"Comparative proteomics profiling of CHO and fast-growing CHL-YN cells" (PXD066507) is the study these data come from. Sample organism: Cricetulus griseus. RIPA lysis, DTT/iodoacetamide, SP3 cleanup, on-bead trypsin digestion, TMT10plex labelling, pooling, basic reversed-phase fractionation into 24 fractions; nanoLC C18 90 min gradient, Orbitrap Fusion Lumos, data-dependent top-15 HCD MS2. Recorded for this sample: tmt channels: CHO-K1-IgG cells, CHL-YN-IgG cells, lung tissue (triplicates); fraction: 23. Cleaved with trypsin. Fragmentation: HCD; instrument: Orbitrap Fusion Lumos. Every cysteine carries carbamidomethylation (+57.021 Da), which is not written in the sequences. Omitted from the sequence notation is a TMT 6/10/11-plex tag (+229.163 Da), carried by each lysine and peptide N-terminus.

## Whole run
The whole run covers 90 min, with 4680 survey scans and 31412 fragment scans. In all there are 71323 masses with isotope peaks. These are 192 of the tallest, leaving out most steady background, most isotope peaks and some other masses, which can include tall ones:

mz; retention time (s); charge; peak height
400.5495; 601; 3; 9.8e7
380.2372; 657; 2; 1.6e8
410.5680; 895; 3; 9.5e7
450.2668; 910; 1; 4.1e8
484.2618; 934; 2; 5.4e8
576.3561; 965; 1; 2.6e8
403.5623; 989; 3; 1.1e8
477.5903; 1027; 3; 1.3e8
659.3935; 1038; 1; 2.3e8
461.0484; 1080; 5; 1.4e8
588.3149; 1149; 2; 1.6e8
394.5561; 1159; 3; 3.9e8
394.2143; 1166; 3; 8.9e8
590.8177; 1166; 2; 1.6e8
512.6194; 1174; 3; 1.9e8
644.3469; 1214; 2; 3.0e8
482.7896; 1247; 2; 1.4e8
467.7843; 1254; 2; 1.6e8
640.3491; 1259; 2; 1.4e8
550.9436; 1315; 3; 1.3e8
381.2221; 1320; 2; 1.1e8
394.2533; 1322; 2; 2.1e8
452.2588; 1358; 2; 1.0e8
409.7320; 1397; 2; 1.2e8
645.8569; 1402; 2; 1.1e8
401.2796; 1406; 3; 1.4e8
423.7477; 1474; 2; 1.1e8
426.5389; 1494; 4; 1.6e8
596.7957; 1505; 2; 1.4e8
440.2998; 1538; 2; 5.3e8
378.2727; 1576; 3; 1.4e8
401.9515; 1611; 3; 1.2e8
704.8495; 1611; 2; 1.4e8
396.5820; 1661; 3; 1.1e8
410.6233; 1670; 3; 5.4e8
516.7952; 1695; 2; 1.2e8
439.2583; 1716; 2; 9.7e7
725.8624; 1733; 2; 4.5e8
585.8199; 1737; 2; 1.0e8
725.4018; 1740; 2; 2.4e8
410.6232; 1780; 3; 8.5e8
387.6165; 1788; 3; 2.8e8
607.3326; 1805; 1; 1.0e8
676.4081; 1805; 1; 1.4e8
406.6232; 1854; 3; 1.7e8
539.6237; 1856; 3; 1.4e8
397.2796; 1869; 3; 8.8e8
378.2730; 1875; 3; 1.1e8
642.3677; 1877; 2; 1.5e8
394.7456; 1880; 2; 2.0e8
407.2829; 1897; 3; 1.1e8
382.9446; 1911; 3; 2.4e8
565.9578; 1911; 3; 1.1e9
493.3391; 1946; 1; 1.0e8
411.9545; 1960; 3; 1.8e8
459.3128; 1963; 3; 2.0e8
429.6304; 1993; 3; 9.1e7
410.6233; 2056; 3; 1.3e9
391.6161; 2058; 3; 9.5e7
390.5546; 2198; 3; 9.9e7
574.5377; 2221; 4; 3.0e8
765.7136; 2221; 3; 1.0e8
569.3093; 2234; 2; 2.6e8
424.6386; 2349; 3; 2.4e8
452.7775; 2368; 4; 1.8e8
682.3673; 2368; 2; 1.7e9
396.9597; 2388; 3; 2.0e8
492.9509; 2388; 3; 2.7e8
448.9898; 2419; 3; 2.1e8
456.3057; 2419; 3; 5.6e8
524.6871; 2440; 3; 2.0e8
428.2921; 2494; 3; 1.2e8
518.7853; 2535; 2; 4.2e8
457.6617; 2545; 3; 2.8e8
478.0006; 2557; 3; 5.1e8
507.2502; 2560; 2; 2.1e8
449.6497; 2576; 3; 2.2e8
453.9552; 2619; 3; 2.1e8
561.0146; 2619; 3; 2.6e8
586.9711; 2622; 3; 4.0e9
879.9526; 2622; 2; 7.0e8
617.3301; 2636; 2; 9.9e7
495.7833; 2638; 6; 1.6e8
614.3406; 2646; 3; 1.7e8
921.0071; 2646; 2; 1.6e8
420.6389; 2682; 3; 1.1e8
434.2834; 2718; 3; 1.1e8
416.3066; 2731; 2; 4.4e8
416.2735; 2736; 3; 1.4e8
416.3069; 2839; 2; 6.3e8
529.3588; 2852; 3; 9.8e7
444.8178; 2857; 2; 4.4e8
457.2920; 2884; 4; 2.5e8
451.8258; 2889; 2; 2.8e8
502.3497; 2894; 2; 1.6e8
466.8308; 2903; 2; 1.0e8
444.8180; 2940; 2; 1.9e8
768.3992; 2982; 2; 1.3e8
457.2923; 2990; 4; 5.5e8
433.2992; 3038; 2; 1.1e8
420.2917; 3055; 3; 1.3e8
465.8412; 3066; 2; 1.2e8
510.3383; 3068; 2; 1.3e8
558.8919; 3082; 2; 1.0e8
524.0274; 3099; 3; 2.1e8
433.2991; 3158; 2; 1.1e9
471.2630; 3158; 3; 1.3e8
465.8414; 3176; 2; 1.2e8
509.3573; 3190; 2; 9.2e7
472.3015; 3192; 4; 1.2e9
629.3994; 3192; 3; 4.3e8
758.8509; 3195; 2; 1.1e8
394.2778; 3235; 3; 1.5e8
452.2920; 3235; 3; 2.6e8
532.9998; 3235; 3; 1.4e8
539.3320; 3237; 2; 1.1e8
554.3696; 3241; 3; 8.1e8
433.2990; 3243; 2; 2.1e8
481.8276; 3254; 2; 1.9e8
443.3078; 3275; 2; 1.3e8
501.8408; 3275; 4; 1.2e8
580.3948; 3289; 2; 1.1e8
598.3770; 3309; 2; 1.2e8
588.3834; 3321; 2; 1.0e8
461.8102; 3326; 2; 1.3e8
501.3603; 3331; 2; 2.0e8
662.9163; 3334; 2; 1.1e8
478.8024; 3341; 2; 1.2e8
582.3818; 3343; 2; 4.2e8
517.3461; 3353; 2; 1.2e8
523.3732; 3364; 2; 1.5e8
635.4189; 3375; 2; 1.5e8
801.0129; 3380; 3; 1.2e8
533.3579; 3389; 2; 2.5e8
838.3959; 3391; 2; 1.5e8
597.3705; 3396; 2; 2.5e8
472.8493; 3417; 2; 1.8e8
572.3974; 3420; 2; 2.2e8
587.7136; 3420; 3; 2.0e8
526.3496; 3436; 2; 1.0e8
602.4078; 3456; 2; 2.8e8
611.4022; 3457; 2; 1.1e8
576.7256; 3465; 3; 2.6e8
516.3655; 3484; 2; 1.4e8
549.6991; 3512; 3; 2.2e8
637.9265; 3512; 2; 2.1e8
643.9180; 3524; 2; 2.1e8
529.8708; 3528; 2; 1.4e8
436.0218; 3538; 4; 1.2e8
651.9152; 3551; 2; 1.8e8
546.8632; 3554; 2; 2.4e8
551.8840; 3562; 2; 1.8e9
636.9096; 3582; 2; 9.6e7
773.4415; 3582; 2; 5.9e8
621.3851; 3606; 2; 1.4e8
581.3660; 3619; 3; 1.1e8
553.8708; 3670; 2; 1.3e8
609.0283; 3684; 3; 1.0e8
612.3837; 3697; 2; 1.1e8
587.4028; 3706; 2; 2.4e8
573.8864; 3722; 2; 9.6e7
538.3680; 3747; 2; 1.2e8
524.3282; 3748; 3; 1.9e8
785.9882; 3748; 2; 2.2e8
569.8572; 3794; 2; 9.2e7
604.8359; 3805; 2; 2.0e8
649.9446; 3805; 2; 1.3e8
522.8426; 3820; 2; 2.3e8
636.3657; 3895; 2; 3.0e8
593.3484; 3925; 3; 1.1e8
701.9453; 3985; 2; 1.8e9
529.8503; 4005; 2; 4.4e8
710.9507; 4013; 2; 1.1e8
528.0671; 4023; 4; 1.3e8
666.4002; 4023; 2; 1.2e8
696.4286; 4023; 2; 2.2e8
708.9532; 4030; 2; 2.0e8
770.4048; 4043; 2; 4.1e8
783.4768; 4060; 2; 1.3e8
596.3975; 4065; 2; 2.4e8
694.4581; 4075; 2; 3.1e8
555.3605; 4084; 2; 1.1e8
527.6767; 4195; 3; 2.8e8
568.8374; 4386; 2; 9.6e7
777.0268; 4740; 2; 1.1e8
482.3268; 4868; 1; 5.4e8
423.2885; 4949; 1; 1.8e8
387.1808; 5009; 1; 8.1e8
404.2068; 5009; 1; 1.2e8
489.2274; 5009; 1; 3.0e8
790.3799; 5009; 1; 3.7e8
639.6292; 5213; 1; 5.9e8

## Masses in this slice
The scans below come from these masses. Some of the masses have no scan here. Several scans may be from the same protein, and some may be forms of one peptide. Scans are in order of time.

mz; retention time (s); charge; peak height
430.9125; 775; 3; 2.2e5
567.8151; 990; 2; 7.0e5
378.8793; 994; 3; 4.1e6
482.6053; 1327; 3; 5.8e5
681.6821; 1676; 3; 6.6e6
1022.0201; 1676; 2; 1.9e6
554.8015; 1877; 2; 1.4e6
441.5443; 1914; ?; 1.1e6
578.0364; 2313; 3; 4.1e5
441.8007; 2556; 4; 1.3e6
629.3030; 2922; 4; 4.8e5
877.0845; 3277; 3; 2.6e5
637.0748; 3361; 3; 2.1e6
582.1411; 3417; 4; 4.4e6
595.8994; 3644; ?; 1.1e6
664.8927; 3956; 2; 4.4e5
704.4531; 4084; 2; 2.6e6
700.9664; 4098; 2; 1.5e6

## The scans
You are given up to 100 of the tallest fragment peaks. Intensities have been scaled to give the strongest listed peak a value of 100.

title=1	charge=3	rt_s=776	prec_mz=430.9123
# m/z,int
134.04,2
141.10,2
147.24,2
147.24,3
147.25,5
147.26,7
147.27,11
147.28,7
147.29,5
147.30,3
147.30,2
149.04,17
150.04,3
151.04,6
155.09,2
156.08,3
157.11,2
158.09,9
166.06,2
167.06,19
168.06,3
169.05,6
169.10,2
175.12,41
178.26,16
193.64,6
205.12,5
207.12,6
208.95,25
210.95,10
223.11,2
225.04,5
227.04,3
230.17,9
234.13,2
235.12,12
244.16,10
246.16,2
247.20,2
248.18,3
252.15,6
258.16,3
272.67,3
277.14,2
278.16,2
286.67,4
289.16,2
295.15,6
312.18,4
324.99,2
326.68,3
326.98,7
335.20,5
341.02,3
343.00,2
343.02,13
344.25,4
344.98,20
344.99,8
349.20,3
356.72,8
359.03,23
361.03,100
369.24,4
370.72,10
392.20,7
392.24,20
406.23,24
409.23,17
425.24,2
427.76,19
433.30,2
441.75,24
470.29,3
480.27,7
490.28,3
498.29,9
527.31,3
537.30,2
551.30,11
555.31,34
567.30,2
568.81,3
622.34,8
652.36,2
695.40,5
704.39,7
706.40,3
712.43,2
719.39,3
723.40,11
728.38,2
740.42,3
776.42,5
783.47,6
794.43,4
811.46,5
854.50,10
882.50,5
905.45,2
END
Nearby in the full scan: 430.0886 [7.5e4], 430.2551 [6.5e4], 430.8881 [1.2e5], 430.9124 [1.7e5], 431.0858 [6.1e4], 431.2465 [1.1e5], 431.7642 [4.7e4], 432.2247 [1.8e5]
Peptide candidates:
#1 REGPAAAPHR [0.99]
Identified fragments: 157.11 -> y1-H2O+; 158.09 -> y1-NH3+; 175.12 -> y1+; 193.64 -> b1++; 205.12 -> y3++; 230.17 -> tag ion; 258.16 -> b2++; 278.16 -> b3-NH3++; 286.67 -> b3++; 295.15 -> y2-NH3+; 312.18 -> y2+; 326.68 -> b4-NH3++; 335.20 -> b4++; 370.72 -> b5++; 392.20 -> y3-NH3+; 406.23 -> b6++; 409.23 -> y3+; 425.24 -> prec-NH3+++; 441.75 -> b7++; 480.27 -> y4+; 490.28 -> b8++; 498.29 -> b2-NH3+; 551.30 -> y5+; 555.31 -> b3-NH3+; 622.34 -> y6+; 652.36 -> b4-NH3+; 712.43 -> a5+; 719.39 -> y7+; 723.40 -> b5-NH3+; 740.42 -> b5+; 776.42 -> y8+; 783.47 -> a6+; 794.43 -> b6-NH3+; 811.46 -> b6+; 854.50 -> a7+; 882.50 -> b7+; 905.45 -> y9+

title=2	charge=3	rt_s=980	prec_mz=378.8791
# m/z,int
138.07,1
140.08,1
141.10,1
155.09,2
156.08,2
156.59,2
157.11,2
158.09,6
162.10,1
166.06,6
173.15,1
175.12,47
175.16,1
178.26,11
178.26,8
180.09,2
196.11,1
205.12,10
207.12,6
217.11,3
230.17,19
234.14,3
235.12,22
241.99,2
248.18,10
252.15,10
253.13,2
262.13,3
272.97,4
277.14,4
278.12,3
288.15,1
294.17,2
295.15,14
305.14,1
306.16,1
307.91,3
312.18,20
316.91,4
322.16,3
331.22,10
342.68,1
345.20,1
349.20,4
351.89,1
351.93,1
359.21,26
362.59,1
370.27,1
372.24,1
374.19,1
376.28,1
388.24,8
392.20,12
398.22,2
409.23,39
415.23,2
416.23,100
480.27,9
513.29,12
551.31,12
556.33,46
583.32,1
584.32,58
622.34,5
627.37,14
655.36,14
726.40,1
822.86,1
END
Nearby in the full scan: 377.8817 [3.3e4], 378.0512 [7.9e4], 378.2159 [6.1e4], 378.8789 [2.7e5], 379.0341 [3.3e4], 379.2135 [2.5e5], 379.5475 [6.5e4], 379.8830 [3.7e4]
Relative to scan 1, this peptide measures about 156.10 Da lighter. Recurring here: scan 1's y1+, y2+, y3+, y3++, y4+, y5+ and y6+. Shifted by that mass: that scan's b5+ to 584.32 (b4+ here), b6+ to 655.36 (b5+ here), b7+ to 726.40 (b6+ here).
Peptide candidates:
#1 EGPAAAPHR [0.99]
Identified fragments: 156.59 -> y2++; 157.11 -> y1-H2O+; 158.09 -> y1-NH3+; 175.12 -> y1+; 205.12 -> y3++; 207.12 -> int. PH-CO; 230.17 -> tag ion; 235.12 -> int. PH; 294.17 -> y2-H2O+; 295.15 -> y2-NH3+; 306.16 -> int. APH; 312.18 -> y2+; 331.22 -> a1+; 359.21 -> b1+; 388.24 -> a2+; 392.20 -> y3-NH3+; 398.22 -> b2-H2O+; 409.23 -> y3+; 416.23 -> b2+; 480.27 -> y4+; 513.29 -> b3+; 551.31 -> y5+; 556.33 -> a4+; 584.32 -> b4+; 622.34 -> y6+; 627.37 -> a5+; 655.36 -> b5+; 726.40 -> b6+

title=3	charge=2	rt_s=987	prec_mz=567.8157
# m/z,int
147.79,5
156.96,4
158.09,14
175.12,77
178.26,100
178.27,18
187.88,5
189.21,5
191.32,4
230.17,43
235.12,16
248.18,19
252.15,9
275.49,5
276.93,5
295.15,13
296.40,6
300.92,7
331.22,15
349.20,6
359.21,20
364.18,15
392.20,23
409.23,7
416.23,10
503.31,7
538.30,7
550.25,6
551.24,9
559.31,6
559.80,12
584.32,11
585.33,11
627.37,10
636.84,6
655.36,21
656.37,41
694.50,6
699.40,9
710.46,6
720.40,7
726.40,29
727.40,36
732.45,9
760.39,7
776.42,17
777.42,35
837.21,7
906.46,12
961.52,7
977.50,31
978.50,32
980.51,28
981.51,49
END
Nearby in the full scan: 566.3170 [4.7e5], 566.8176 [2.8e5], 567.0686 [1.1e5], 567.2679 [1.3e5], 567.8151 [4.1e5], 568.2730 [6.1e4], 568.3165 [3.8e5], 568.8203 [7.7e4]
The same neutral mass as scan 2, in a different charge state and at about the same time. The peaks in common include that scan's b1+, b2+, b4+, b5+, b6+, y1+ and y3+.
Peptide candidates:
#1 EGPAAAPHR [0.99]
Identified fragments: 158.09 -> y1-NH3+; 175.12 -> y1+; 230.17 -> tag ion; 295.15 -> y2-NH3+; 331.22 -> a1+; 359.21 -> b1+; 392.20 -> y3-NH3+; 409.23 -> y3+; 416.23 -> b2+; 584.32 -> b4+; 627.37 -> a5+; 655.36 -> b5+; 726.40 -> b6+; 776.42 -> y8+

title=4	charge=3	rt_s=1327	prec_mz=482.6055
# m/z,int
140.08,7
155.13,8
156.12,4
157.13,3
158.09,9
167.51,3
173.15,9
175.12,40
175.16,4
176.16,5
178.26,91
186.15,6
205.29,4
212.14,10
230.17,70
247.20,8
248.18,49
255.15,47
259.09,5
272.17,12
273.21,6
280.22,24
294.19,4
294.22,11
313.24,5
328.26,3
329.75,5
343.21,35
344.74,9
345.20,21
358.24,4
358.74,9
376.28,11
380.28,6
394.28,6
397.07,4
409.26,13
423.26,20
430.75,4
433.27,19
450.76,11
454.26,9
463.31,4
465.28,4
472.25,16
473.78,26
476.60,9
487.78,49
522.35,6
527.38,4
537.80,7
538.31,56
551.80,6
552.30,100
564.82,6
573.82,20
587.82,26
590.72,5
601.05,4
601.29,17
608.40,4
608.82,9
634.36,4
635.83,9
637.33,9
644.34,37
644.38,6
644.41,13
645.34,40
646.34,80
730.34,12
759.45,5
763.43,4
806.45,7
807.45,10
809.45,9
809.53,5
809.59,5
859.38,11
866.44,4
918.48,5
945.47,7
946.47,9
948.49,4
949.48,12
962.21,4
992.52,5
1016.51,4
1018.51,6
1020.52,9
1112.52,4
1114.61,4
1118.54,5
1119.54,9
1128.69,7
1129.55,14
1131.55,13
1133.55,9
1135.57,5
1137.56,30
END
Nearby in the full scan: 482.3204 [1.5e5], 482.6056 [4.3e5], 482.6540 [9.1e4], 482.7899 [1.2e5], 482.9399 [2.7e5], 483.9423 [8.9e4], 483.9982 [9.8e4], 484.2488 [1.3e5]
Peptide candidates:
#1 KEEEEAPR [0.99]
Identified fragments: 158.09 -> y1-NH3+; 175.12 -> y1+; 230.17 -> tag ion; 255.15 -> y2-NH3+; 272.17 -> y2+; 294.22 -> b1++; 343.21 -> y3+; 358.74 -> b2++; 423.26 -> b3++; 472.25 -> y4+; 476.60 -> prec-H2O+++; 487.78 -> b4++; 552.30 -> b5++; 587.82 -> b6++; 601.29 -> y5+; 730.34 -> y6+; 859.38 -> y7+

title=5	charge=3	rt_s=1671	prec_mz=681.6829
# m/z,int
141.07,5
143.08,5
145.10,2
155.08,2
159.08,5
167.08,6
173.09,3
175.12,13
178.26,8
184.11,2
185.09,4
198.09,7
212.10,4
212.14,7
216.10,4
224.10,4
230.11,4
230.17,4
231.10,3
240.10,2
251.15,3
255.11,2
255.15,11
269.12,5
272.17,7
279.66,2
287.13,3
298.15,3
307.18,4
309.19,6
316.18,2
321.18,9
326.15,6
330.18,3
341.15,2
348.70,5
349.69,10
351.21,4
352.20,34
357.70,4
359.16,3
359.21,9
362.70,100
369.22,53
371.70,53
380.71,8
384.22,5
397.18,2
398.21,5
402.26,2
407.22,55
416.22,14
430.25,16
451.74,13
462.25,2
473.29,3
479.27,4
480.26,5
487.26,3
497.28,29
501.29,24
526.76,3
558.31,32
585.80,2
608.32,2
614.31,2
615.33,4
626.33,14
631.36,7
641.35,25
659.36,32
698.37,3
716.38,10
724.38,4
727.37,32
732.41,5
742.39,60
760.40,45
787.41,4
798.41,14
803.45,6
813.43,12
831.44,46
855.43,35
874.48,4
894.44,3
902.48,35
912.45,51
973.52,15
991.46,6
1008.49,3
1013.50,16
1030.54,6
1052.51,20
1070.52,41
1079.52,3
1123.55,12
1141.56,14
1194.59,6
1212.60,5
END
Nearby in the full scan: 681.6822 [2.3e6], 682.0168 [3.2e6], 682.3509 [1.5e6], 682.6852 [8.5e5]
Peptide candidates:
#1 EAAGTTAAAGTGGATEQPPR [0.99]
Identified fragments: 141.07 -> int. GT-H2O; 143.08 -> int. AA; 145.10 -> int. TA-CO; 155.08 -> int. TA-H2O; 159.08 -> int. GT; 173.09 -> int. TA; 175.12 -> y1+; 198.09 -> int. GTG-H2O; 212.10 -> int. AGT-H2O; 216.10 -> int. GTG; 230.11 -> int. AGT; 230.17 -> tag ion; 231.10 -> int. TE; 255.15 -> y2-NH3+; 272.17 -> y2+; 287.13 -> int. AGTG; 341.15 -> int. TEQ-H2O; 351.21 -> y3-H2O+; 352.20 -> y3-NH3+; 359.16 -> int. TEQ; 359.21 -> b1+; 369.22 -> y3+; 402.26 -> a2+; 430.25 -> b2+; 473.29 -> a3+; 479.27 -> y4-H2O+; 480.26 -> y4-NH3+; 497.28 -> y4+; 501.29 -> b3+; 526.76 -> y11-H2O++; 558.31 -> b4+; 608.32 -> y5-H2O+; 626.33 -> y5+; 631.36 -> a5+; 641.35 -> b5-H2O+; 659.36 -> b5+; 727.37 -> y6+; 732.41 -> a6+; 742.39 -> b6-H2O+; 760.40 -> b6+; 798.41 -> y7+; 803.45 -> a7+; 813.43 -> b7-H2O+; 831.44 -> b7+; 855.43 -> y8+; 874.48 -> a8+; 894.44 -> y9-H2O+; 902.48 -> b8+; 912.45 -> y9+; 973.52 -> b9+; 1013.50 -> y10+; 1030.54 -> b10+; 1052.51 -> y11-H2O+; 1070.52 -> y11+; 1123.55 -> y12-H2O+; 1141.56 -> y12+; 1194.59 -> y13-H2O+; 1212.60 -> y13+

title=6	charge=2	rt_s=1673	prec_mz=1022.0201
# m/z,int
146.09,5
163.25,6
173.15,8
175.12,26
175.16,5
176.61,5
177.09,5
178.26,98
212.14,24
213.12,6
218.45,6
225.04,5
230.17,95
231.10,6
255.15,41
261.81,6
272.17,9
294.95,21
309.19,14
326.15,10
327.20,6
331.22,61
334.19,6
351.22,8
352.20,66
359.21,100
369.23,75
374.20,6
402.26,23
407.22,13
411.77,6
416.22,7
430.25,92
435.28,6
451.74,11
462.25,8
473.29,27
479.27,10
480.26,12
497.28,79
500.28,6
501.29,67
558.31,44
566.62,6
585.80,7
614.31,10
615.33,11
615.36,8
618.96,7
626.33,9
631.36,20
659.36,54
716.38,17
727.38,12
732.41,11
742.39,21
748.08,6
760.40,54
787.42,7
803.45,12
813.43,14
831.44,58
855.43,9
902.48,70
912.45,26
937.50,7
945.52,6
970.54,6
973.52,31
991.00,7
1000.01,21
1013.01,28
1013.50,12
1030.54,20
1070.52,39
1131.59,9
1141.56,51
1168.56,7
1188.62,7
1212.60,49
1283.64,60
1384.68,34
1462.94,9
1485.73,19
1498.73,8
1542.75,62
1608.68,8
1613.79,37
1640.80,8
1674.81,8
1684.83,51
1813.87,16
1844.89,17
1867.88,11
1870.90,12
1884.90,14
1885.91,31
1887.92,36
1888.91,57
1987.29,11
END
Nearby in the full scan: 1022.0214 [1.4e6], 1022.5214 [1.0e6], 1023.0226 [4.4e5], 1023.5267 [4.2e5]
The same neutral mass as scan 5, at another charge and at about the same time. The peaks in common include scan 5's y5+, y6+, y8+, y9+, y10+, y11+, y12+ and y13+.
Peptide candidates:
#1 EAAGTTAAAGTGGATEQPPR [0.99]
Identified fragments: 175.12 -> y1+; 230.17 -> tag ion; 231.10 -> int. TE; 255.15 -> y2-NH3+; 272.17 -> y2+; 331.22 -> a1+; 351.22 -> y3-H2O+; 352.20 -> y3-NH3+; 359.21 -> b1+; 369.23 -> y3+; 402.26 -> a2+; 430.25 -> b2+; 473.29 -> a3+; 479.27 -> y4-H2O+; 480.26 -> y4-NH3+; 497.28 -> y4+; 501.29 -> b3+; 558.31 -> b4+; 626.33 -> y5+; 631.36 -> a5+; 659.36 -> b5+; 727.38 -> y6+; 732.41 -> a6+; 742.39 -> b6-H2O+; 760.40 -> b6+; 803.45 -> a7+; 813.43 -> b7-H2O+; 831.44 -> b7+; 855.43 -> y8+; 902.48 -> b8+; 912.45 -> y9+; 945.52 -> a9+; 973.52 -> b9+; 1013.01 -> prec-H2O++; 1013.50 -> y10+; 1030.54 -> b10+; 1070.52 -> y11+; 1131.59 -> b11+; 1141.56 -> y12+; 1188.62 -> b12+; 1212.60 -> y13+; 1283.64 -> y14+; 1384.68 -> y15+; 1485.73 -> y16+; 1542.75 -> y17+; 1613.79 -> y18+; 1674.81 -> b17+; 1684.83 -> y19+

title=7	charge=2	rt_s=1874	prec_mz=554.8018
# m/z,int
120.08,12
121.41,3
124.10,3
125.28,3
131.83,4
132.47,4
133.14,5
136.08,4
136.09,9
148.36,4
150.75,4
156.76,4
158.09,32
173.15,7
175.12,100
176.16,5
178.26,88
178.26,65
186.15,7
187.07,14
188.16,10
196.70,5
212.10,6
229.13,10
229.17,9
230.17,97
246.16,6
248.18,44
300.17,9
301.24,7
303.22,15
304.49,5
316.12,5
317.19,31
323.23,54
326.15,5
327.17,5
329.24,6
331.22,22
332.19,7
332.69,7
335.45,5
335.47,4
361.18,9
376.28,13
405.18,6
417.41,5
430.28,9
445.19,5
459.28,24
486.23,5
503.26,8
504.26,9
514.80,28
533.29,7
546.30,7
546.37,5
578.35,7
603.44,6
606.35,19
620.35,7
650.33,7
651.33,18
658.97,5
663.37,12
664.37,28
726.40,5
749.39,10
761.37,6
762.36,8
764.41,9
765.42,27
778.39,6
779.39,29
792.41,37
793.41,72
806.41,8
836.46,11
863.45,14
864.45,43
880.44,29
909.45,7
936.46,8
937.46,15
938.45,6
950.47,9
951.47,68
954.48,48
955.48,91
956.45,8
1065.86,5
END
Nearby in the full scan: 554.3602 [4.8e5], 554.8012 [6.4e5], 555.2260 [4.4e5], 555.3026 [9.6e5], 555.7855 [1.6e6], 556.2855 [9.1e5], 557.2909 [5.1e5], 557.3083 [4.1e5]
Peptide candidates:
#1 TQFGEAAR [0.99]
Identified fragments: 120.08 -> imm F; 158.09 -> y1-NH3+; 175.12 -> y1+; 229.13 -> y2-NH3+; 230.17 -> tag ion; 246.16 -> y2+; 300.17 -> y3-NH3+; 303.22 -> a1+; 317.19 -> y3+; 331.22 -> b1+; 405.18 -> int. FGEA; 459.28 -> b2+; 486.23 -> y5-NH3+; 503.26 -> y5+; 578.35 -> a3+; 606.35 -> b3+; 650.33 -> y6+; 663.37 -> b4+; 764.41 -> a5+; 778.39 -> y7+; 792.41 -> b5+; 863.45 -> b6+

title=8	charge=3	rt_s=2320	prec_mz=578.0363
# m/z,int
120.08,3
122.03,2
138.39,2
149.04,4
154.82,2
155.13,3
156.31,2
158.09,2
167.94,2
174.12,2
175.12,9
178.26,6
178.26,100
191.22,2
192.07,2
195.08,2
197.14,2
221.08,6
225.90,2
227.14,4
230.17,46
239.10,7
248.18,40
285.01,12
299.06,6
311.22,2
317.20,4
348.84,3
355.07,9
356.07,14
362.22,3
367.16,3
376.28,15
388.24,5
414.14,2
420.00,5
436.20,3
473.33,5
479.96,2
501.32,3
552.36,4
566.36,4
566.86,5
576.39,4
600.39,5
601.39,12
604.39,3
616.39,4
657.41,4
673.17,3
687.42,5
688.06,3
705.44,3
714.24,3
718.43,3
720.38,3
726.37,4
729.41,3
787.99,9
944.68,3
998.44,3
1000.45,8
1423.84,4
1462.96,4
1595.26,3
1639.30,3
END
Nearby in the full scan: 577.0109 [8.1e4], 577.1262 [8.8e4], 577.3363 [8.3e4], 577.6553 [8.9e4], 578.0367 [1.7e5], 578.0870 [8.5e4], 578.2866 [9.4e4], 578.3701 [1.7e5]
Peptide candidates:
#1 SALVSSKPQK [0.90]
Identified fragments: 230.17 -> tag ion; 317.20 -> b1+; 376.28 -> y1+; 388.24 -> b2+; 473.33 -> a3+; 501.32 -> b3+; 566.36 -> b7++; 566.86 -> y6++; 600.39 -> b4+; 601.39 -> y3+; 616.39 -> y7++; 687.42 -> b5+

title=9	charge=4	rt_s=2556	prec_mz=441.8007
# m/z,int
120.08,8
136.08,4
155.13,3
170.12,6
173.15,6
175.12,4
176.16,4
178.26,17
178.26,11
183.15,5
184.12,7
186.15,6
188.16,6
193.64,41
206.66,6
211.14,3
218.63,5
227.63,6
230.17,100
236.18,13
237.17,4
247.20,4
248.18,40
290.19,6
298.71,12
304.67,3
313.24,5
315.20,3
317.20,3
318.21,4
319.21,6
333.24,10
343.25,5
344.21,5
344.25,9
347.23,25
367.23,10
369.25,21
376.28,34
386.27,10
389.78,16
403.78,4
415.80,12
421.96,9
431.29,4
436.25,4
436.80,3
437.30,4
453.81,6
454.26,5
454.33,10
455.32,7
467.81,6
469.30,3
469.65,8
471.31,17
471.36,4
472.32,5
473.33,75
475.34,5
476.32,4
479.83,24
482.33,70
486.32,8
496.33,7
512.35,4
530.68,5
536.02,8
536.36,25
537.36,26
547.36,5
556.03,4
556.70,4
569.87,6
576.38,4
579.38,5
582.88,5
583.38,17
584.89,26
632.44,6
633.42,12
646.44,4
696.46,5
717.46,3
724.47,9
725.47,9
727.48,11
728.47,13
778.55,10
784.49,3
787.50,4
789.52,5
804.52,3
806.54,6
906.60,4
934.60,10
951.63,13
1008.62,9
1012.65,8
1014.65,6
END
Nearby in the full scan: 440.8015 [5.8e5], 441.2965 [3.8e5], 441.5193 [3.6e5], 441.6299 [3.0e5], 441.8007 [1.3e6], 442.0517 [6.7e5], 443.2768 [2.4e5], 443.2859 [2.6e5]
Peptide candidates:
#1 RLPPIQKPK [0.99]
Identified fragments: 183.15 -> int. LP-CO; 193.64 -> b1++; 211.14 -> int. LP; 230.17 -> tag ion; 237.17 -> y2++; 290.19 -> b3-NH3++; 298.71 -> b3++; 347.23 -> b4++; 376.28 -> y1+; 386.27 -> b1+; 403.78 -> b5++; 415.80 -> y3++; 431.29 -> b7+++; 436.25 -> int. PPIQ; 437.30 -> prec-H2O++++; 455.32 -> y2-H2O+; 467.81 -> b6++; 471.31 -> y4-NH3++; 471.36 -> a2+; 473.33 -> y2+; 479.83 -> y4++; 482.33 -> b2-NH3+; 486.32 -> int. QK; 576.38 -> y6-NH3++; 579.38 -> b3-NH3+; 583.38 -> int. QKP; 584.89 -> y6++; 633.42 -> y7++; 646.44 -> b7++; 696.46 -> int. PIQK; 778.55 -> a5+; 789.52 -> b5-NH3+; 806.54 -> b5+; 906.60 -> a6+; 934.60 -> b6+

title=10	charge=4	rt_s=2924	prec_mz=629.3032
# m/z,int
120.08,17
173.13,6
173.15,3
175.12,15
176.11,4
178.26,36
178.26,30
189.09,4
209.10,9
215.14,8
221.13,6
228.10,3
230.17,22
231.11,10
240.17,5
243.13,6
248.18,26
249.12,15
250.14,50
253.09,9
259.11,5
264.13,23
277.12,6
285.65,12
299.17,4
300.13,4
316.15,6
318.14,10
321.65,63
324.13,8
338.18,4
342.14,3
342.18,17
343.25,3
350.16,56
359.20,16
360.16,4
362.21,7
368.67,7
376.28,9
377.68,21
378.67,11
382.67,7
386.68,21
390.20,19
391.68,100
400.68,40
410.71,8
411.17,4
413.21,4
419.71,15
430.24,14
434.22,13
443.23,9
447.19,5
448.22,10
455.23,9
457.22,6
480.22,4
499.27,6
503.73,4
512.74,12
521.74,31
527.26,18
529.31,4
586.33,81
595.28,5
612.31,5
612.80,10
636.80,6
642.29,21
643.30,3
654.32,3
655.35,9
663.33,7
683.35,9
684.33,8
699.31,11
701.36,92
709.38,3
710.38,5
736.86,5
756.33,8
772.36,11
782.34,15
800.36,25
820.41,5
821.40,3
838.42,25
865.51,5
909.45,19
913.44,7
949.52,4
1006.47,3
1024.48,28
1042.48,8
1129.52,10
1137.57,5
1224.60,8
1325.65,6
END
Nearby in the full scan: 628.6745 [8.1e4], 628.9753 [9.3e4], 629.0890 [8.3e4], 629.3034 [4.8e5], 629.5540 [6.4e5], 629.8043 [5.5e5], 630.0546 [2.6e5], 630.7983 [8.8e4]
Peptide candidates:
#1 CHDGTLEFTSIDAHN[+0.9840]GVAPSR [0.99]
Identified fragments: 120.08 -> imm F; 175.12 -> y1+; 189.09 -> int. TS; 209.10 -> int. AH; 215.14 -> int. TL; 221.13 -> int. FT-CO; 230.17 -> tag ion; 231.11 -> int. FT-H2O; 243.13 -> int. LE; 249.12 -> int. FT; 253.09 -> int. HD; 259.11 -> int. EF-H2O; 264.13 -> b2++; 277.12 -> int. EF; 316.15 -> int. SID; 321.65 -> b3++; 324.13 -> int. DAH; 342.18 -> y3-NH3+; 350.16 -> b4++; 359.20 -> y3+; 362.21 -> a1+; 390.20 -> b1+; 391.68 -> b5-H2O++; 400.68 -> b5++; 410.71 -> y8-H2O++; 413.21 -> y4-NH3+; 419.71 -> y8++; 430.24 -> y4+; 448.22 -> b6-H2O++; 455.23 -> y9++; 457.22 -> b6++; 499.27 -> a2+; 503.73 -> y10-H2O++; 512.74 -> y10++; 521.74 -> b7++; 527.26 -> b2+; 529.31 -> y5+; 586.33 -> y6+; 595.28 -> b8++; 612.80 -> y12++; 636.80 -> b9-H2O++; 642.29 -> b3+; 654.32 -> y13-H2O++; 663.33 -> y13++; 683.35 -> y7-H2O+; 684.33 -> y7-NH3+; 699.31 -> b4+; 701.36 -> y7+; 736.86 -> y14++; 772.36 -> a5+; 782.34 -> b5-H2O+; 800.36 -> b5+; 820.41 -> y8-H2O+; 821.40 -> y8-NH3+; 838.42 -> y8+; 909.45 -> y9+; 913.44 -> b6+; 1006.47 -> y10-H2O+; 1024.48 -> y10+; 1042.48 -> b7+; 1137.57 -> y11+; 1224.60 -> y12+; 1325.65 -> y13+

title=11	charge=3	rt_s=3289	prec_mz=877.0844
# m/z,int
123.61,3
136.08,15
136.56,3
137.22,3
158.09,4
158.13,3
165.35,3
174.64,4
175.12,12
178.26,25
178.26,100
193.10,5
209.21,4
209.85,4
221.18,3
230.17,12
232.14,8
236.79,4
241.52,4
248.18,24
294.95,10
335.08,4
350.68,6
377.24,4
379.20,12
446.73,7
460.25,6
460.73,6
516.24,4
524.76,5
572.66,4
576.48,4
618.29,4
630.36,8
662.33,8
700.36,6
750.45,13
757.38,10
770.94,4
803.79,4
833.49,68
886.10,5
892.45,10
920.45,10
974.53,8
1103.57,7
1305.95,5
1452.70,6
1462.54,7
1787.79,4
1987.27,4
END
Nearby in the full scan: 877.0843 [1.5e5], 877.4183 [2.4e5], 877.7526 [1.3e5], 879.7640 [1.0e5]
Peptide candidates:
#1 FHGEGYQEGYEEGSSLGIVEGR [0.99]
Identified fragments: 136.08 -> imm Y; 158.09 -> y1-NH3+; 175.12 -> y1+; 230.17 -> tag ion; 232.14 -> y2+; 350.68 -> b4++; 377.24 -> b1+; 379.20 -> b5++; 460.25 -> y4+; 460.73 -> b6++; 516.24 -> b7-NH3++; 524.76 -> b7++; 630.36 -> y6+; 700.36 -> b4+; 757.38 -> b5+; 892.45 -> a6+; 920.45 -> b6+; 974.53 -> y10+; 1103.57 -> y11+; 1452.70 -> y14+

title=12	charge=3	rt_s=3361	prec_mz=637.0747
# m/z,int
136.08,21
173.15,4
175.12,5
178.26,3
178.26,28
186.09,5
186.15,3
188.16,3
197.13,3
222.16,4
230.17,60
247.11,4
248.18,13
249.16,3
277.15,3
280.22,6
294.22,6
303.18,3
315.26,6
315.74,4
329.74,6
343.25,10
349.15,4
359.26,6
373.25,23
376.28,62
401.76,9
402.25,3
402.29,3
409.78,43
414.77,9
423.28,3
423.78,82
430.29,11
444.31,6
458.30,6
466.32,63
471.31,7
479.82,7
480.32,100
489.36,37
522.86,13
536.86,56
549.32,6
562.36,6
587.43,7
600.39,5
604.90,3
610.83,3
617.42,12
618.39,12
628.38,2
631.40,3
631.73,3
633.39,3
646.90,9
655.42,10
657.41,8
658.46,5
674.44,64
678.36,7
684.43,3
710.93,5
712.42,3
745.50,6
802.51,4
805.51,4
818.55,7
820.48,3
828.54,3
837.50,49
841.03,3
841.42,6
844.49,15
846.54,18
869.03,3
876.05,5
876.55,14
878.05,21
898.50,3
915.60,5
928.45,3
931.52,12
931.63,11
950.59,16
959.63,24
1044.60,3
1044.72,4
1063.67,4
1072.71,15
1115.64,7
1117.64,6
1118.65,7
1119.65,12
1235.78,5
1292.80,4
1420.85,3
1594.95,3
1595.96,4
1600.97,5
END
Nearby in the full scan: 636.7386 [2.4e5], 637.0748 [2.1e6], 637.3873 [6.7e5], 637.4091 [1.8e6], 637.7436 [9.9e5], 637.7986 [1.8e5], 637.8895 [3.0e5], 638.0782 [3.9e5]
Peptide candidates:
#1 KASTLLYGQLK [0.99]
Identified fragments: 136.08 -> imm Y; 186.09 -> int. GQ; 230.17 -> tag ion; 249.16 -> int. LY-CO; 277.15 -> int. LY; 294.22 -> b1++; 329.74 -> b2++; 349.15 -> int. YGQ; 373.25 -> b3++; 376.28 -> y1+; 414.77 -> b4-H2O++; 423.78 -> b4++; 471.31 -> b5-H2O++; 480.32 -> b5++; 489.36 -> y2+; 536.86 -> b6++; 587.43 -> b1+; 600.39 -> y3-NH3+; 617.42 -> y3+; 618.39 -> b7++; 631.40 -> prec-NH3+++; 631.73 -> prec-NH3+++ 13C; 646.90 -> b8++; 657.41 -> y4-NH3+; 658.46 -> b2+; 674.44 -> y4+; 710.93 -> b9++; 745.50 -> b3+; 818.55 -> a4+; 820.48 -> y5-NH3+; 828.54 -> b4-H2O+; 837.50 -> y5+; 846.54 -> b4+; 931.63 -> a5+; 950.59 -> y6+; 959.63 -> b5+; 1044.72 -> a6+; 1063.67 -> y7+; 1072.71 -> b6+; 1235.78 -> b7+; 1292.80 -> b8+; 1420.85 -> b9+

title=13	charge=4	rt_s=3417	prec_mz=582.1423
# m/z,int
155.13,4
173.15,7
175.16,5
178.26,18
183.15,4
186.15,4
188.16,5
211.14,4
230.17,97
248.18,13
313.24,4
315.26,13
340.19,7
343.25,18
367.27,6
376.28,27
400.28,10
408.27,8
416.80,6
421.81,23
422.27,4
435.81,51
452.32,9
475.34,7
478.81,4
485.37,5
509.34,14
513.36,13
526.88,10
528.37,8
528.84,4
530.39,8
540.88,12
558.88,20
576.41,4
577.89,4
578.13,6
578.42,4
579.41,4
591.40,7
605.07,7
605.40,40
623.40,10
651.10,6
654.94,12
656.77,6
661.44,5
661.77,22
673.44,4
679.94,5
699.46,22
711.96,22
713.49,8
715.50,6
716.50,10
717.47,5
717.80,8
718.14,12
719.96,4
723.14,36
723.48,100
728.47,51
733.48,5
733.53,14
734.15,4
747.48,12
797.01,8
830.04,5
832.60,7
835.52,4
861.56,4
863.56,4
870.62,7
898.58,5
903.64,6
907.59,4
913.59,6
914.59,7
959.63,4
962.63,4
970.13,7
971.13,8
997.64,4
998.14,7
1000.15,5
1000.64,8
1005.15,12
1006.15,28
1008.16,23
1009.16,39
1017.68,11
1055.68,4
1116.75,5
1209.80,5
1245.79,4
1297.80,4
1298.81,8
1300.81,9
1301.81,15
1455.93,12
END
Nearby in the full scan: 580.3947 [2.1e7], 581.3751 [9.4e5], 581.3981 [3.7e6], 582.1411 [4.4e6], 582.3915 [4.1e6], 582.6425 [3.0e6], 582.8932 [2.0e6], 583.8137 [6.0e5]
Peptide candidates:
#1 LGLKPLEVNAVKK [0.99]
Identified fragments: 183.15 -> int. PL-CO; 211.14 -> int. PL; 230.17 -> tag ion; 315.26 -> a1+; 340.19 -> int. PLE; 343.25 -> b1+; 367.27 -> y2++; 376.28 -> y1+; 400.28 -> b2+; 416.80 -> y3++; 435.81 -> b4++; 452.32 -> y4++; 485.37 -> a3+; 509.34 -> y5++; 513.36 -> b3+; 528.37 -> int. GLK; 540.88 -> b6++; 558.88 -> y6++; 577.89 -> prec-NH3++++; 578.13 -> prec-NH3++++ 13C; 605.07 -> y10+++; 605.40 -> b7++; 623.40 -> y7++; 654.94 -> b8++; 661.77 -> y12+++; 679.94 -> y8++; 711.96 -> b9++; 719.96 -> y9-NH3++; 728.47 -> y9++; 733.53 -> y2+; 747.48 -> b10++; 797.01 -> b11++; 832.60 -> y3+; 870.62 -> b4+; 898.58 -> y10-NH3++; 903.64 -> y4+; 1017.68 -> y5+; 1116.75 -> y6+; 1209.80 -> b7+; 1245.79 -> y7+; 1455.93 -> y9+

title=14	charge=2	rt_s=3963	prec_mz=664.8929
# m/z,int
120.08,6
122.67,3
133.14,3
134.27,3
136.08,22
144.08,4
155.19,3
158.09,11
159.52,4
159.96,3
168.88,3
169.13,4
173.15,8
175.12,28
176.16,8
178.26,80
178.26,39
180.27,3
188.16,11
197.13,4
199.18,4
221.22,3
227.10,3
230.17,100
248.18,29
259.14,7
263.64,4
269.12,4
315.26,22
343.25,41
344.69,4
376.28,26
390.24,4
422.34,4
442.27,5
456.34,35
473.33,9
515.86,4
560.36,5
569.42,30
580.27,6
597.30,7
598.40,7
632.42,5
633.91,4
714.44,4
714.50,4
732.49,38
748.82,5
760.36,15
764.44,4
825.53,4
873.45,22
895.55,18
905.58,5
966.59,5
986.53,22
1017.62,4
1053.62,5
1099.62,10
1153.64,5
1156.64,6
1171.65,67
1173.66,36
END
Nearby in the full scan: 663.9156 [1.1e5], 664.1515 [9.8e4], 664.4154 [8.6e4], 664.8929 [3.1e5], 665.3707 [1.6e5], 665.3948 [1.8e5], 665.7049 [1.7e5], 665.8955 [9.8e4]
Peptide candidates:
#1 LLIYYASTR [0.99]
Identified fragments: 136.08 -> imm Y; 158.09 -> y1-NH3+; 175.12 -> y1+; 230.17 -> tag ion; 259.14 -> y2-NH3+; 315.26 -> a1+; 343.25 -> b1+; 390.24 -> int. LIY; 456.34 -> b2+; 569.42 -> b3+; 580.27 -> y5-NH3+; 597.30 -> y5+; 732.49 -> b4+; 760.36 -> y6+; 873.45 -> y7+; 895.55 -> b5+; 966.59 -> b6+; 986.53 -> y8+; 1053.62 -> b7+

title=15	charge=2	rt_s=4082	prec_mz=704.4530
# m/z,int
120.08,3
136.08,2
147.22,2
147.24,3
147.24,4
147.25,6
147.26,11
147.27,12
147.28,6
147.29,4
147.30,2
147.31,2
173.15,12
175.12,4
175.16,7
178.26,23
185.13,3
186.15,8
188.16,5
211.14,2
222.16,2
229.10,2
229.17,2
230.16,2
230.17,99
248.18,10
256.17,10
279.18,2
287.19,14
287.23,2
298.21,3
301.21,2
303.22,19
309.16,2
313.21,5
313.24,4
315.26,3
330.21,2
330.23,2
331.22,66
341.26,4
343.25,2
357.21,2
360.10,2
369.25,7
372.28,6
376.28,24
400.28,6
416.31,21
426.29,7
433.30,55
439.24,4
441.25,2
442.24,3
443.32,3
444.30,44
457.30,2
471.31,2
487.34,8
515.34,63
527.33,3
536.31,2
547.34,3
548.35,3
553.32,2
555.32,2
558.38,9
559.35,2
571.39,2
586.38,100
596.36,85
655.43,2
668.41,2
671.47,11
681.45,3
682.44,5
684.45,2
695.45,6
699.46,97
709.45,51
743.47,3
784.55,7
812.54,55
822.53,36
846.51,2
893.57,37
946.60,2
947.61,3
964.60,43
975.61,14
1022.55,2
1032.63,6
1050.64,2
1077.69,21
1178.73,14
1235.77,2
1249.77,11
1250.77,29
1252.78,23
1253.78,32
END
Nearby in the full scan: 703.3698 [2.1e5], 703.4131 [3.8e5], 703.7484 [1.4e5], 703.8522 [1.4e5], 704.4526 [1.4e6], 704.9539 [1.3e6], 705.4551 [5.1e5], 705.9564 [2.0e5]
Peptide candidates:
#1 TIAALIYGK [0.99]
Identified fragments: 136.08 -> imm Y; 185.13 -> int. IA; 230.17 -> tag ion; 256.17 -> int. IAA; 298.21 -> int. ALI; 303.22 -> a1+; 331.22 -> b1+; 369.25 -> int. IAAL; 376.28 -> y1+; 416.31 -> a2+; 426.29 -> b2-H2O+; 433.30 -> y2+; 444.30 -> b2+; 487.34 -> a3+; 515.34 -> b3+; 558.38 -> a4+; 586.38 -> b4+; 596.36 -> y3+; 671.47 -> a5+; 681.45 -> b5-H2O+; 695.45 -> prec-H2O++; 699.46 -> b5+; 709.45 -> y4+; 784.55 -> a6+; 812.54 -> b6+; 822.53 -> y5+; 893.57 -> y6+; 947.61 -> a7+; 964.60 -> y7+; 975.61 -> b7+; 1032.63 -> b8+; 1077.69 -> y8+

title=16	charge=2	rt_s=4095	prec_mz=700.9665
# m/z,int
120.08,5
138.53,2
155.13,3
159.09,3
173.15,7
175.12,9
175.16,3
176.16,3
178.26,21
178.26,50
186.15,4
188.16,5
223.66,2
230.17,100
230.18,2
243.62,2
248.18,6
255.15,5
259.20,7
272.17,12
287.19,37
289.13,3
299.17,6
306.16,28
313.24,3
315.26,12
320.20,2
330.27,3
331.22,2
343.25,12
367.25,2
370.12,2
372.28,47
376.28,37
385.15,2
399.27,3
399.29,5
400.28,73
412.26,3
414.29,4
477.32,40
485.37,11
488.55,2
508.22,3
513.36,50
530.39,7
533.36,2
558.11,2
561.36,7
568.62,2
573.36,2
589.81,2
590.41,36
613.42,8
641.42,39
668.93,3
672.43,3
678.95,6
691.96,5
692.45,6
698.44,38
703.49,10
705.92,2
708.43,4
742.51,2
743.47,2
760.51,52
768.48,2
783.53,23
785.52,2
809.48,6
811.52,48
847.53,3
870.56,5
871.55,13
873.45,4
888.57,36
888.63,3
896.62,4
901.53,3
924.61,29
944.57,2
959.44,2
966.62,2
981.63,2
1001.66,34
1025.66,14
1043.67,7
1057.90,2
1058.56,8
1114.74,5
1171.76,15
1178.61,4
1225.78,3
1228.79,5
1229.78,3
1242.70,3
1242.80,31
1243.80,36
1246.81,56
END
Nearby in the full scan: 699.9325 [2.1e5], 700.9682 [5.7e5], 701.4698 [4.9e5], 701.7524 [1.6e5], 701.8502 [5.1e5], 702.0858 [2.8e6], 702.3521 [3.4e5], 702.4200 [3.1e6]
Peptide candidates:
#1 GIIQGLLTK [0.99]
Identified fragments: 230.17 -> tag ion; 259.20 -> a1+; 287.19 -> b1+; 299.17 -> int. IQG; 372.28 -> a2+; 376.28 -> y1+; 400.28 -> b2+; 412.26 -> int. IIQG; 477.32 -> y2+; 485.37 -> a3+; 513.36 -> b3+; 590.41 -> y3+; 613.42 -> a4+; 641.42 -> b4+; 691.96 -> prec-H2O++; 692.45 -> prec-NH3++; 698.44 -> b5+; 703.49 -> y4+; 742.51 -> y5-H2O+; 760.51 -> y5+; 783.53 -> a6+; 811.52 -> b6+; 870.56 -> y6-H2O+; 871.55 -> y6-NH3+; 888.57 -> y6+; 896.62 -> a7+; 924.61 -> b7+; 1001.66 -> y7+; 1025.66 -> b8+; 1114.74 -> y8+

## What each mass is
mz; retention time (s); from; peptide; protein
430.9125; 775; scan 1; REGPAAAPHR; Ermp1
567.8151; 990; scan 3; EGPAAAPHR; Ermp1
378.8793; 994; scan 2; EGPAAAPHR; Ermp1
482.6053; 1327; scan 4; KEEEEAPR; Cpsf1
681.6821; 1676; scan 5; EAAGTTAAAGTGGATEQPPR; Sart1
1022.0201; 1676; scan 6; EAAGTTAAAGTGGATEQPPR; Sart1
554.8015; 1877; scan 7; TQFGEAAR; Tmem214
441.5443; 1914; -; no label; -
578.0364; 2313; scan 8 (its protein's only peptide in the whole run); SALVSSKPQK; Champ1 (rests on one peptide)
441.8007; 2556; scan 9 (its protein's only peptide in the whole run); RLPPIQKPK; Myotubularin-related protein 5 (G3I2W1) (rests on one peptide)
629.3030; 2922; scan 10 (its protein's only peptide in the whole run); CHDGTLEFTSIDAHN[+0.9840]GVAPSR; Vrk1 (rests on one peptide)
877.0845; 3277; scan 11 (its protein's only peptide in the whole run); FHGEGYQEGYEEGSSLGIVEGR; Lto1 (rests on one peptide)
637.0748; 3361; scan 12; KASTLLYGQLK; DnaJ homolog subfamily C member 10 (A0A061HZF8)
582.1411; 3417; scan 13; LGLKPLEVNAVKK; Sart1
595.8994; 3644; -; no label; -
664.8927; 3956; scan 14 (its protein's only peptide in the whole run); LLIYYASTR; Ig-like domain-containing protein (G3IHL4) (rests on one peptide)
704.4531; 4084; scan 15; TIAALIYGK; DnaJ homolog subfamily C member 10 (A0A061HZF8)
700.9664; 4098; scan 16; GIIQGLLTK; Tmem214

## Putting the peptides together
- Scans 1, 2 and 3: 2 peptides of Endoplasmic reticulum metallopeptidase 1 (Ermp1, A0A8C2MT03). These scans cover residues 20-29 of its 899 residues.
- Scans 5, 6 and 13: 2 peptides of Squamous cell carcinoma antigen recognized by T cells 1 (Sart1, A0A8C2MUT3). These scans cover residues 12-31 and 130-142 of its 807 residues.
- Scans 7 and 16: 2 peptides of Transmembrane protein 214 (Tmem214, A0A8C2MYY7). These scans cover residues 179-187 and 655-662 of its 686 residues.
- Scans 12 and 15: 2 peptides of DnaJ homolog subfamily C member 10 (H671_6g15452, A0A061HZF8). These scans cover residues 492-502 and 770-778 of its 838 residues.